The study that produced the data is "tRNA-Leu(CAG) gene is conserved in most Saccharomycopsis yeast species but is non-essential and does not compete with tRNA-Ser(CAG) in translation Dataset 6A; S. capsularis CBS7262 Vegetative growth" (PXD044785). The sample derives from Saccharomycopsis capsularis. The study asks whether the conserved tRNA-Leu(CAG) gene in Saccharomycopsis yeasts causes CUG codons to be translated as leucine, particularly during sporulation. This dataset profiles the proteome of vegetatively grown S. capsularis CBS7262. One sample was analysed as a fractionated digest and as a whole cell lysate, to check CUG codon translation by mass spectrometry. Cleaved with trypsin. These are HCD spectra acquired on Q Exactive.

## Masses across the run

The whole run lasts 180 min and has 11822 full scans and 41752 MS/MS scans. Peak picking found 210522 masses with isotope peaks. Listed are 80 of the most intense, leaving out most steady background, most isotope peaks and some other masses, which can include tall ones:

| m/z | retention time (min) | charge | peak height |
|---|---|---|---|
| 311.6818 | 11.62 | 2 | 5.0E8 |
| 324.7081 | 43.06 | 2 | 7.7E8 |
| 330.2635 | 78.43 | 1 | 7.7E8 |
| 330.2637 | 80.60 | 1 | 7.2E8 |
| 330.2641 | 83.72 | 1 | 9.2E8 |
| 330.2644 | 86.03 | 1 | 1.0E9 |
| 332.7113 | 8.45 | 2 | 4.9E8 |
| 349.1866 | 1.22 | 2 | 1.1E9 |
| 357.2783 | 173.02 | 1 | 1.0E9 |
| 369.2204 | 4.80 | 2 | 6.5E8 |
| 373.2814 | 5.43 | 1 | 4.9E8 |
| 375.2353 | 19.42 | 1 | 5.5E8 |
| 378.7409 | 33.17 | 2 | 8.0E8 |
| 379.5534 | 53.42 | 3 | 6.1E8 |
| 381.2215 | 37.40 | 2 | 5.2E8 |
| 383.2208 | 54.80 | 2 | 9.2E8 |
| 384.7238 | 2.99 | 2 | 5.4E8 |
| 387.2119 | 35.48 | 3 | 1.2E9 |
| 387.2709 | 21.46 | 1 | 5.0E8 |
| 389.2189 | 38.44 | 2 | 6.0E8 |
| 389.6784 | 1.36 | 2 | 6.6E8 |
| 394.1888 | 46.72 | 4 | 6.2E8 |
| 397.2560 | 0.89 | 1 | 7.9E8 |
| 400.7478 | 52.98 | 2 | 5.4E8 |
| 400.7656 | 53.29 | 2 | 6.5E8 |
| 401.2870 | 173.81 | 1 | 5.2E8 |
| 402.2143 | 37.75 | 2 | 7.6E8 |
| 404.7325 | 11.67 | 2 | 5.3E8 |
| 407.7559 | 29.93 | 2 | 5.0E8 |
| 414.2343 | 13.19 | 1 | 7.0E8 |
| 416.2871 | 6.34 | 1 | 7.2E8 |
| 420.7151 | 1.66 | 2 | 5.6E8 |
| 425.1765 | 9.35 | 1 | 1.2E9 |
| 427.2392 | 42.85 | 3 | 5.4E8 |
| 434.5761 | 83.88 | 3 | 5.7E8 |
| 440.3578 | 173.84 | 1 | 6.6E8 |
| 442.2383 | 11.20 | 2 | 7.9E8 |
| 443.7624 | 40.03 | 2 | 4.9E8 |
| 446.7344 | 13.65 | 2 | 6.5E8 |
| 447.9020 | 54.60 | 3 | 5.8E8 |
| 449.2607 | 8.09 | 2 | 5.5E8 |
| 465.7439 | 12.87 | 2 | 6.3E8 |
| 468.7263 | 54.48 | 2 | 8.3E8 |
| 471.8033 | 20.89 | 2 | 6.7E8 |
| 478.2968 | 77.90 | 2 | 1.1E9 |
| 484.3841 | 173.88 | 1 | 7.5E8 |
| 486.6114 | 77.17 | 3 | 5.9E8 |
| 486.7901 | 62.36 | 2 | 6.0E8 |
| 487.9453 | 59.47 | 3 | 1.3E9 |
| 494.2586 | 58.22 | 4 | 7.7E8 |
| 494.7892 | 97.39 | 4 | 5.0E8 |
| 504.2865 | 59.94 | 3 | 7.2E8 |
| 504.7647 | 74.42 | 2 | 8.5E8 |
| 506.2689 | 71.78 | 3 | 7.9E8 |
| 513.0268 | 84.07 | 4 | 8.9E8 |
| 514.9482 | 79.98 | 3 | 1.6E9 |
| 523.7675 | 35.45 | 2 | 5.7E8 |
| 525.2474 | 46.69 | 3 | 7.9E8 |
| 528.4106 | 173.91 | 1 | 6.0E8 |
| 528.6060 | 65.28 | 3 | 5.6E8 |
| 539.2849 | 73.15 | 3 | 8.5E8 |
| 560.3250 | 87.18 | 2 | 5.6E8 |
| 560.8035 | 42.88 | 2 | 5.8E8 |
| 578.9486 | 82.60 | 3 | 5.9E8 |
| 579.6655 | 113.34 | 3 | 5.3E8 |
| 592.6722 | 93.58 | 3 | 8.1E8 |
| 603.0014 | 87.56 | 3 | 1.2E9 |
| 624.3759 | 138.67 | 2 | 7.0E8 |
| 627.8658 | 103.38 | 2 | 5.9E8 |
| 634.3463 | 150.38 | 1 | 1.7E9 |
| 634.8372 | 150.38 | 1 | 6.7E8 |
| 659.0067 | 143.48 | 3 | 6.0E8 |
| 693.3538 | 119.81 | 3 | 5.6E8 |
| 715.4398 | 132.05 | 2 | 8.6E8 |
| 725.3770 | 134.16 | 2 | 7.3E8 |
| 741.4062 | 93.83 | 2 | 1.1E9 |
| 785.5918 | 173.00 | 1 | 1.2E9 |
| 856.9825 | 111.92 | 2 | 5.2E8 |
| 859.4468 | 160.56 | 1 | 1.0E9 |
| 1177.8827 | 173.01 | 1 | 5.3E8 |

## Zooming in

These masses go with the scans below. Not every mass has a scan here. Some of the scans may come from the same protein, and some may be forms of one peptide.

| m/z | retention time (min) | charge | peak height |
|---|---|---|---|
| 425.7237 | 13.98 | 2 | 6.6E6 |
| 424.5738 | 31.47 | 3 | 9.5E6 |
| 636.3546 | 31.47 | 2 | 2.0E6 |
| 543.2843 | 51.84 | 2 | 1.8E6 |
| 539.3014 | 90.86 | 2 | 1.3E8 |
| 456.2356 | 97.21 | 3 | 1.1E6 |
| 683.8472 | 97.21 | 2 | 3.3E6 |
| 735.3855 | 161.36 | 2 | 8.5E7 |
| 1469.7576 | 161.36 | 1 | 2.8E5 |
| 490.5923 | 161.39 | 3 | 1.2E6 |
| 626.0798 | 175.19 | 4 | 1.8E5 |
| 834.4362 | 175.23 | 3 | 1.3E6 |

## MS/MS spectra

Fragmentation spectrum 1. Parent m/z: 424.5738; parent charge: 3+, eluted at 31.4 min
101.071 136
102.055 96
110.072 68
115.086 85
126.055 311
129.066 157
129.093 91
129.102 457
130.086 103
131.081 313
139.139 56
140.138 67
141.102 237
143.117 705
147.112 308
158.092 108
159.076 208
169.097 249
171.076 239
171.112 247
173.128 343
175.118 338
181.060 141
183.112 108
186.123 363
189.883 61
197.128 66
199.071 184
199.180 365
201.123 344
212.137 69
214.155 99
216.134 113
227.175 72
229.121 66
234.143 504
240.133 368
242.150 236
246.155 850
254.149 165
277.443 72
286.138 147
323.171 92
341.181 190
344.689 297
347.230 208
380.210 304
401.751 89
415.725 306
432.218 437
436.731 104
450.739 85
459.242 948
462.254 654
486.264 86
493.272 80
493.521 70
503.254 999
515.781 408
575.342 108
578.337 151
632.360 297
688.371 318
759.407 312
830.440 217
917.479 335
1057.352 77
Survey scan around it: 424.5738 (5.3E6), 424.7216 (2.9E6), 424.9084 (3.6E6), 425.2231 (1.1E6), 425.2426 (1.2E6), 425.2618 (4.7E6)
Marked peaks: y1 (175.118) | y2 (246.155) | y4 (432.218) | y5 (503.254) | y6 (688.371) | y6^2+ (344.689) | y7 (759.407) | y7^2+ (380.210) | y8 (830.440) | y8^2+ (415.725) | y9 (917.479) | y9^2+ (459.242) | y10^2+ (515.781) | b2 (129.066) | b3 (242.150) | y1-NH3 (158.092) | a2 (101.071) | a3 (214.155) | SA-CO internal (131.081) | GI-CO internal (143.117) | SA internal (159.076) | GI internal (171.112) | IS-CO internal (173.128) | IS-H2O internal (183.112) | II-CO internal (199.180) | IS internal (201.123) | II internal (227.175) | imm E (102.055)
Assignment: AGIISAAK[Carbamidomethyl]AGEAR
Match probability: 90%

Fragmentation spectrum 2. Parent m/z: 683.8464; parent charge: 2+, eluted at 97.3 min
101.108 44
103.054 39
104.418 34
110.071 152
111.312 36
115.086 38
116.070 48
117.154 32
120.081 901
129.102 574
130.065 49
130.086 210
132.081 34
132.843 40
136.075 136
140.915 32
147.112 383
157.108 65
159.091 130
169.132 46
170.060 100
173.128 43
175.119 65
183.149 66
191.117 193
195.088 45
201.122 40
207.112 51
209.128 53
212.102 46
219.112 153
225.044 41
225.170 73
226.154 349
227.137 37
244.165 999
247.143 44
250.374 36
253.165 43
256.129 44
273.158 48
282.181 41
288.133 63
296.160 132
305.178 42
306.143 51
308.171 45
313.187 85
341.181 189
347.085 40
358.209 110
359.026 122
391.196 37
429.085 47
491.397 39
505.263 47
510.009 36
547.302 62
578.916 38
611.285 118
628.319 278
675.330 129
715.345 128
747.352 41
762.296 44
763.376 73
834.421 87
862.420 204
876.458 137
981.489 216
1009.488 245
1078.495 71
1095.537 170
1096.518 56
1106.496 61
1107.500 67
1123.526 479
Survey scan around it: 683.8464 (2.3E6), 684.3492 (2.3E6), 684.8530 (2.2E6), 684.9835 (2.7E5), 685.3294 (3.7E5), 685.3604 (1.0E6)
Marked peaks: y1 (147.112) | y2 (244.165) | y3 (358.209) | b5 (628.319) | b6 (715.345) | b7 (862.420) | b8 (1009.488) | b9 (1123.526) | y1-H2O (129.102) | y1-NH3 (130.086) | y2-H2O (226.154) | y2-NH3 (227.137) | y3-NH3 (341.181) | b2-NH3 (253.165) | b9-NH3 (1106.496) | a7 (834.421) | a8 (981.489) | a9 (1095.537) | precursor-NH3^2+ (675.330) | NP internal (212.102) | imm K (101.108) | imm F (120.081) | imm W (159.091) | b9-NH3 13C (1107.500)
Assignment: RLWGDSFFNPK
Match probability: 99%

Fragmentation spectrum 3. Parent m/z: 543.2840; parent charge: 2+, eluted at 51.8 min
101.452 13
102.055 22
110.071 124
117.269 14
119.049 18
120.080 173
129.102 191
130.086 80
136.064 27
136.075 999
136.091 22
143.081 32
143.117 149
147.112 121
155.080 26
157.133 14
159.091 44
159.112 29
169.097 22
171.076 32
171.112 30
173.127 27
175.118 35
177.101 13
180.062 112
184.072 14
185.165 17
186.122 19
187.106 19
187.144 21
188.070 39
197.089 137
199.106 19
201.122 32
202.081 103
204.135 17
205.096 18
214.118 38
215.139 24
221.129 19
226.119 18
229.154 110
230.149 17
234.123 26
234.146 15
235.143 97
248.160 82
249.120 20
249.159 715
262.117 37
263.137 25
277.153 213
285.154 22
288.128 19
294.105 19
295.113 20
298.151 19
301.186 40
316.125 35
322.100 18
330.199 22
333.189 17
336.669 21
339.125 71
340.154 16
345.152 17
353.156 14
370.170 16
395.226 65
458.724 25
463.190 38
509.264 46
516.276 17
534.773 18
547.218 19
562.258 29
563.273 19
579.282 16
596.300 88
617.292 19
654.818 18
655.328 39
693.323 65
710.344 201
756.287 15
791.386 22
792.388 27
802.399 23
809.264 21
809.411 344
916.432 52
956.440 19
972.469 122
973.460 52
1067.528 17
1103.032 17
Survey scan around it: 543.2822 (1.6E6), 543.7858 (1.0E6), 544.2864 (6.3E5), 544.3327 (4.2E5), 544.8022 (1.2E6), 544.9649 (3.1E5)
Marked peaks: y1 (147.112) | y2 (248.160) | y3 (395.226) | y4 (509.264) | y5 (596.300) | y6 (710.344) | y7 (809.411) | y8 (972.469) | b2 (277.153) | y1-H2O (129.102) | y1-NH3 (130.086) | y2-H2O (230.149) | y5-NH3 (579.282) | y6-NH3 (693.323) | y7-NH3 (792.388) | a2 (249.159) | precursor-NH3^2+ (534.773) | NS-H2O internal (184.072) | VN-CO internal (186.122) | NS internal (202.081) | VN internal (214.118) | FT-CO internal (221.129) | NF-CO internal (234.123) | YV-CO internal (235.143) | FT internal (249.120) | NF internal (262.117) | YV internal (263.137) | NSN internal (316.125) | NSNF internal (463.190) | imm F (120.080) | imm Y (136.075)
Assignment: LYVNSNFTK
Match probability: 99%

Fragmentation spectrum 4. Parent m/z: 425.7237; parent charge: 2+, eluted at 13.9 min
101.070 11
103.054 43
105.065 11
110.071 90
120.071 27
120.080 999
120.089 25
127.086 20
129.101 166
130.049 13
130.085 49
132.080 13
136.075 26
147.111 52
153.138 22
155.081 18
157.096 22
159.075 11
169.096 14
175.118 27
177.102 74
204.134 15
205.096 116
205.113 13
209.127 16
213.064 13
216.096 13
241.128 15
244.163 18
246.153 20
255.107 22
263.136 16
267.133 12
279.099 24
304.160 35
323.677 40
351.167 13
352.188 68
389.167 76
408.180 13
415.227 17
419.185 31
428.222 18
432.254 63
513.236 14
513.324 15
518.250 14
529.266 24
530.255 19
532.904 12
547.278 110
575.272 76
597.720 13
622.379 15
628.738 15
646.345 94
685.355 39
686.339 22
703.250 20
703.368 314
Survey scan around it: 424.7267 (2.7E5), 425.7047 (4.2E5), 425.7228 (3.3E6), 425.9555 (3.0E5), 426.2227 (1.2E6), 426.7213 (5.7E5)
Marked peaks: y1 (147.111) | y3 (432.254) | y4 (547.278) | y5 (646.345) | y5^2+ (323.677) | y6 (703.368) | y6^2+ (352.188) | b2 (205.096) | b3 (304.160) | b4 (419.185) | y1-H2O (129.101) | y1-NH3 (130.085) | y3-NH3 (415.227) | y4-H2O (529.266) | y4-NH3 (530.255) | y6-H2O (685.355) | y6-NH3 (686.339) | a2 (177.102) | GV internal (157.096) | GVDR internal (428.222) | imm F (120.080)
Assignment: FGVDREK
Match probability: 98%

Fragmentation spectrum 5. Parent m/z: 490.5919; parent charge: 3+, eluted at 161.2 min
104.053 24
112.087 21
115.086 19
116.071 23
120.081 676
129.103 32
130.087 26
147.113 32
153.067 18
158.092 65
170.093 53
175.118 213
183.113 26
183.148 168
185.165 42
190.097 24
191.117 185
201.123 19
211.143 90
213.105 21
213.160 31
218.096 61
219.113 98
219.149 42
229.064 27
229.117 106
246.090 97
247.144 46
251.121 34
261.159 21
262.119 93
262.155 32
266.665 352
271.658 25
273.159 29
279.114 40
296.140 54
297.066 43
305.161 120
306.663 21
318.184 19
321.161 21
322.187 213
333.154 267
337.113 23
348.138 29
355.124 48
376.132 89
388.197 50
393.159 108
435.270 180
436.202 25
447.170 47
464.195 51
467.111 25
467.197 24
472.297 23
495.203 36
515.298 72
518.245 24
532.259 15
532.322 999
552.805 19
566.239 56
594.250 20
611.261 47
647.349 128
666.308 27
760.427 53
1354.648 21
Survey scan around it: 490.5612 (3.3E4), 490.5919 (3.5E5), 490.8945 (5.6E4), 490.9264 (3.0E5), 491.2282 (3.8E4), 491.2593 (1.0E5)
Marked peaks: y1 (175.118) | y2 (322.187) | y3 (435.270) | y4 (532.322) | y4^2+ (266.665) | y5 (647.349) | y6 (760.427) | b2 (219.113) | b3 (333.154) | b4 (464.195) | b5 (611.261) | y1-NH3 (158.092) | y4-NH3 (515.298) | b4-NH3 (447.170) | a2 (191.117) | a3 (305.161) | a4 (436.202) | PI-CO internal (183.148) | VL-CO internal (185.165) | LD-CO internal (201.123) | PI internal (211.143) | VL internal (213.160) | NM-CO internal (218.096) | FV-CO internal (219.149) | LD internal (229.117) | NM internal (246.090) | FV internal (247.144) | MF-CO internal (251.121) | IF internal (261.159) | FN internal (262.119) | MF internal (279.114) | FNM internal (393.159) | imm M (104.053) | imm R-NH3 (112.087) | imm F (120.081)
Assignment: AFNMFVLDPIFR
Match probability: 99%

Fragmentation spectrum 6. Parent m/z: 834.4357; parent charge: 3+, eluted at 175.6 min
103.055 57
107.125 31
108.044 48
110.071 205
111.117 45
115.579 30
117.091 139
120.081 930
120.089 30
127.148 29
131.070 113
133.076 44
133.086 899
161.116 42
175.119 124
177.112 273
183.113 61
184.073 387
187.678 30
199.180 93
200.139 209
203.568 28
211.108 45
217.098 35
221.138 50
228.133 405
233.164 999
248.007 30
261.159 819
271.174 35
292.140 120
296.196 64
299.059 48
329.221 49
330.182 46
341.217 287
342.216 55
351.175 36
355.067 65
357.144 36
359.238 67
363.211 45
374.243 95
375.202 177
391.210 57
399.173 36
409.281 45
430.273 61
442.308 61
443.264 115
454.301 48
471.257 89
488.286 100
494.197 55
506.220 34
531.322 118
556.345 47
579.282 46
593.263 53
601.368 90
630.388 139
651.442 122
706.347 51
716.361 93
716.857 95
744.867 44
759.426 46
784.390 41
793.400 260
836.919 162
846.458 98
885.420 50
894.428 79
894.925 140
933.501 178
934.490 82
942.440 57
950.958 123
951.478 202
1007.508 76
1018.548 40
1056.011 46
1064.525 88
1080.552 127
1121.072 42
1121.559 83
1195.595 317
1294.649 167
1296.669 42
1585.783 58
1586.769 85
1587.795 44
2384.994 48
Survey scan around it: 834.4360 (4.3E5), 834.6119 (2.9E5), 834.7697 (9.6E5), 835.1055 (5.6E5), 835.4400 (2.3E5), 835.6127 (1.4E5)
Marked peaks: y1 (175.119) | y3 (359.238) | y4 (430.273) | y5 (531.322) | y6 (630.388) | y7 (759.426) | y8 (846.458) | y9 (933.501) | y10 (1080.552) | y11 (1195.595) | y12 (1294.649) | y13^2+ (716.361) | y14^2+ (744.867) | y15 (1585.783) | y15^2+ (793.400) | y16^2+ (836.919) | y17^2+ (894.428) | y18^2+ (950.958) | y19^2+ (1007.508) | y20^2+ (1064.525) | y21^2+ (1121.072) | b2 (261.159) | b3 (374.243) | b4 (488.286) | b5 (601.368) | y2-NH3 (271.174) | y3-NH3 (342.216) | y15-H2O^2+ (784.390) | y17-H2O^2+ (885.420) | y18-NH3^2+ (942.440) | y20-NH3^2+ (1056.011) | b4-NH3 (471.257) | a2 (233.164) | IN-CO internal (200.139) | IN internal (228.133) | PGH internal (292.140) | LIN internal (341.217) | PGHV internal (391.210) | LINL internal (454.301) | imm H (110.071) | imm F (120.081) | y13^2+ 13C (716.857) | y17^2+ 13C (894.925)
Assignment: FLINLIDSPGHVDFSSEVTAALR
Match probability: 99%

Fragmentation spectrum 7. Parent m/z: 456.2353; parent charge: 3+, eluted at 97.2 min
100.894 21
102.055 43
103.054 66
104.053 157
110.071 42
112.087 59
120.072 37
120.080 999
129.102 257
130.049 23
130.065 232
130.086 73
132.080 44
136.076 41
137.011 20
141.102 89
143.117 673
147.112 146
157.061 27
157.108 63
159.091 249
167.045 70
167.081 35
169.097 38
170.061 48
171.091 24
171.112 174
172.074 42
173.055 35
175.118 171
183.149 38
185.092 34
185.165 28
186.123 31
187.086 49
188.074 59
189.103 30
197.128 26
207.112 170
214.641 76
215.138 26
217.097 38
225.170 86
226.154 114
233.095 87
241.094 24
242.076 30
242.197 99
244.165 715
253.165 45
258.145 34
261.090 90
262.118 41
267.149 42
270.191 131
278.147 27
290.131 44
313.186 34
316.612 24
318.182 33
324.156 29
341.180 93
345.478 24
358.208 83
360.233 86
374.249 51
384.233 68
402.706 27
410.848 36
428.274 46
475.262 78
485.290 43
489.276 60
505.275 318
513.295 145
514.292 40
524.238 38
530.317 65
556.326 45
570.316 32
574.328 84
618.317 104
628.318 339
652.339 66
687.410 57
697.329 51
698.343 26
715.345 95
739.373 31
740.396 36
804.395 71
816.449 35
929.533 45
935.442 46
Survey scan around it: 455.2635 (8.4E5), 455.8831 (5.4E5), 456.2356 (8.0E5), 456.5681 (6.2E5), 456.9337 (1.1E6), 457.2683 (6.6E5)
Same neutral mass as scan 2, in a different charge state and at about the same time. Shared peaks include scan 2's b5, b6, y1, y2 and y3.
Marked peaks: y1 (147.112) | y2 (244.165) | y3 (358.208) | y4 (505.275) | y5 (652.339) | y6 (739.373) | b2 (270.191) | b4 (513.295) | b5 (628.318) | b6 (715.345) | y1-H2O (129.102) | y1-NH3 (130.086) | y2-H2O (226.154) | y3-NH3 (341.180) | y3-NH3^2+ (171.091) | b2-NH3 (253.165) | a2 (242.197) | a3 (428.274) | GD internal (173.055) | FN internal (262.118) | imm R-NH3 (112.087) | imm F (120.080) | imm W (159.091)
Assignment: RLWGDSFFNPK
Match probability: 99%

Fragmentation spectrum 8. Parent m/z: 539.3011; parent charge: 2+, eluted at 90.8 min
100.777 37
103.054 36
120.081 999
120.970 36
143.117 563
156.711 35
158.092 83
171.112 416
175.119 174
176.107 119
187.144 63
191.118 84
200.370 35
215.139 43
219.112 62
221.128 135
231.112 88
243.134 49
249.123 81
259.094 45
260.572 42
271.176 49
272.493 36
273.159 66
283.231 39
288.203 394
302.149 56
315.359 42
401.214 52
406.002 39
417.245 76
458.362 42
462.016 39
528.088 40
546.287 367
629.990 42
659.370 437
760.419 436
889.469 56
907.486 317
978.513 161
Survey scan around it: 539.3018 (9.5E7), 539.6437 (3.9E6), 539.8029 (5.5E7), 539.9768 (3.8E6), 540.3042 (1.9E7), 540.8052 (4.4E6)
Marked peaks: y1 (175.119) | y2 (288.203) | y3 (417.245) | y4 (546.287) | y5 (659.370) | y6 (760.419) | y7 (907.486) | b2 (171.112) | y1-NH3 (158.092) | y2-NH3 (271.176) | y7-H2O (889.469) | b4-H2O (401.214) | a2 (143.117) | TI-CO internal (187.144) | AF-CO internal (191.118) | TI internal (215.139) | AF internal (219.112) | FT-CO internal (221.128) | FT-H2O internal (231.112) | IE internal (243.134) | FT internal (249.123) | EE internal (259.094) | imm F (120.081)
Assignment: VAFTIEEIR
Match probability: 99%

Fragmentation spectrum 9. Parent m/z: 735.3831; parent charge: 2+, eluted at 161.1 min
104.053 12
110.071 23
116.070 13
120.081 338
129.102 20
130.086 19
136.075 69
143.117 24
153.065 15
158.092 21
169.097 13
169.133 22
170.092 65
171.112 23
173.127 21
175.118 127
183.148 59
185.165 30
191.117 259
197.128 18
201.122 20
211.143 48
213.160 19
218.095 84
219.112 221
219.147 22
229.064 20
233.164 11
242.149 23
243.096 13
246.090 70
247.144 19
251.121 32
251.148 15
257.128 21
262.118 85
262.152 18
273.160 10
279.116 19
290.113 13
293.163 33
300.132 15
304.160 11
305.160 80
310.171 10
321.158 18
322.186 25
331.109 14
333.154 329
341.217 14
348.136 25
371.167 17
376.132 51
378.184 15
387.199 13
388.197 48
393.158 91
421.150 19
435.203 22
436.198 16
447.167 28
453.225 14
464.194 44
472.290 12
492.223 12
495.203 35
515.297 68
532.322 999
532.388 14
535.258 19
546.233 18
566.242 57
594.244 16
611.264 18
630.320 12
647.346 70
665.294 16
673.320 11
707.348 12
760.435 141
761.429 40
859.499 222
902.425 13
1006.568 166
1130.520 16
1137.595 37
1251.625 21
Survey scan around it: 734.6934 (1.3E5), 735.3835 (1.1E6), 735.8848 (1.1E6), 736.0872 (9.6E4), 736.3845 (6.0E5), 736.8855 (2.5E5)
The same neutral mass as scan 5, at another charge and at about the same time. Recurring here: that scan's b3, b4, b5, y1, y2, y4, y5 and y6.
Marked peaks: y1 (175.118) | y2 (322.186) | y4 (532.322) | y5 (647.346) | y6 (760.435) | y7 (859.499) | y8 (1006.568) | b2 (219.112) | b3 (333.154) | b4 (464.194) | b5 (611.264) | y1-NH3 (158.092) | y4-NH3 (515.297) | y5-NH3 (630.320) | b4-NH3 (447.167) | a2 (191.117) | a3 (305.160) | a4 (436.198) | PI-CO internal (183.148) | VL-CO internal (185.165) | PI internal (211.143) | VL internal (213.160) | NM-CO internal (218.095) | FV-CO internal (219.147) | NM internal (246.090) | FV internal (247.144) | MF-CO internal (251.121) | FN internal (262.118) | MF internal (279.116) | MFV internal (378.184) | FNM internal (393.158) | NMFV internal (492.223) | imm M (104.053) | imm F (120.081)
Assignment: AFNMFVLDPIFR
Match probability: 99%

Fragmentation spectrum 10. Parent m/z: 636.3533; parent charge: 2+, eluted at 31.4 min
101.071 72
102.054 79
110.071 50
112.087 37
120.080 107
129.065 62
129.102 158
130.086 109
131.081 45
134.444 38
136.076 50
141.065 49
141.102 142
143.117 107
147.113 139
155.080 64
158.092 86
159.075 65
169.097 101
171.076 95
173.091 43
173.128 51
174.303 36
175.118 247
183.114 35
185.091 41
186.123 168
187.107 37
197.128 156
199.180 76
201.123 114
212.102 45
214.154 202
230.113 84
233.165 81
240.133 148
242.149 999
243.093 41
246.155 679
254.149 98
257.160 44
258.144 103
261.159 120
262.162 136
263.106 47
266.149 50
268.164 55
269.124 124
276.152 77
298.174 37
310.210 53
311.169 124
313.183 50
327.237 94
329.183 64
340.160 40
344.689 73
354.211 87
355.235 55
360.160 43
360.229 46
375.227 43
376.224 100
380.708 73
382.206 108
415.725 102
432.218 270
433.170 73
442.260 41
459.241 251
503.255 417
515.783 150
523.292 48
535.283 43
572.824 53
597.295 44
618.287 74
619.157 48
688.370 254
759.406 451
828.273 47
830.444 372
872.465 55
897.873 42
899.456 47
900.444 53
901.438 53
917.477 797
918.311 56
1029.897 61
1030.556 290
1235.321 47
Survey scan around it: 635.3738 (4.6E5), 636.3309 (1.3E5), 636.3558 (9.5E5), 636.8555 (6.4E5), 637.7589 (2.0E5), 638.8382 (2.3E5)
The same neutral mass as scan 1, in a different charge state and at about the same time. Recurring here: that scan's y6, y6^2+, y7, y8, y8^2+, y9, y9^2+ and y10^2+.
Marked peaks: y1 (175.118) | y2 (246.155) | y4 (432.218) | y5 (503.255) | y6 (688.370) | y6^2+ (344.689) | y7 (759.406) | y8 (830.444) | y8^2+ (415.725) | y9 (917.477) | y9^2+ (459.241) | y10 (1030.556) | y10^2+ (515.783) | b2 (129.065) | b3 (242.149) | b4 (355.235) | b5 (442.260) | y1-NH3 (158.092) | y9-H2O (899.456) | y9-NH3 (900.444) | b8-H2O^2+ (376.224) | a2 (101.071) | a3 (214.154) | a4 (327.237) | SA-CO internal (131.081) | SA-H2O internal (141.065) | SA internal (159.075) | IS-CO internal (173.128) | IS-H2O internal (183.114) | IS internal (201.123) | SAA-H2O internal (212.102) | SAA internal (230.113) | AK[Carbamidomethyl] internal (257.160) | imm E (102.054) | imm R-NH3 (112.087)
Assignment: AGIISAAK[Carbamidomethyl]AGEAR
Match probability: 75%
Other contenders: anything else (25%)

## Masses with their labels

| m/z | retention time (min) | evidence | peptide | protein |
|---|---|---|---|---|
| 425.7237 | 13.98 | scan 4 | FGVDREK | Elongation factor 2 (A0AAV5QQ82) |
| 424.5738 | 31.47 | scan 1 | AGIISAAK[Carbamidomethyl]AGEAR | Elongation factor 2 (A0AAV5QQ82) |
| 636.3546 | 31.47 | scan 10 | AGIISAAK[Carbamidomethyl]AGEAR (uncertain) | Elongation factor 2 (A0AAV5QQ82), if the peptide is right |
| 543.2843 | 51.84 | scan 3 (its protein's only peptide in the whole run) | LYVNSNFTK | Alpha-1,3/1,6-mannosyltransferase ALG2 (A0AAV5QNF8) (rests on one peptide) |
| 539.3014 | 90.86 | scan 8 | VAFTIEEIR | Elongation factor 2 (A0AAV5QQ82) |
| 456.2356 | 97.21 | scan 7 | RLWGDSFFNPK | Elongation factor 2 (A0AAV5QQ82) |
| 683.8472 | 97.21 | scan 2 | RLWGDSFFNPK | Elongation factor 2 (A0AAV5QQ82) |
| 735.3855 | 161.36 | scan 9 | AFNMFVLDPIFR | Elongation factor 2 (A0AAV5QQ82) |
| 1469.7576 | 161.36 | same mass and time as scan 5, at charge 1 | AFNMFVLDPIFR | Elongation factor 2 (A0AAV5QQ82) |
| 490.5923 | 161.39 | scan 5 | AFNMFVLDPIFR | Elongation factor 2 (A0AAV5QQ82) |
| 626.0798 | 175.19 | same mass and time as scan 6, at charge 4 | FLINLIDSPGHVDFSSEVTAALR | Elongation factor 2 (A0AAV5QQ82) |
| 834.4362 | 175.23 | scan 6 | FLINLIDSPGHVDFSSEVTAALR | Elongation factor 2 (A0AAV5QQ82) |

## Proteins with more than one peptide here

- Scans 1, 2, 4, 5, 6, 7, 8 and 9: 6 peptides of Elongation factor 2 (DASC09_040460, A0AAV5QQ82, Saccharomycopsis crataegensis). These scans cover residues 2-10, 43-55, 98-120, 233-239, 243-253 and 272-283 of its 842 residues. Scan 10 may belong here too.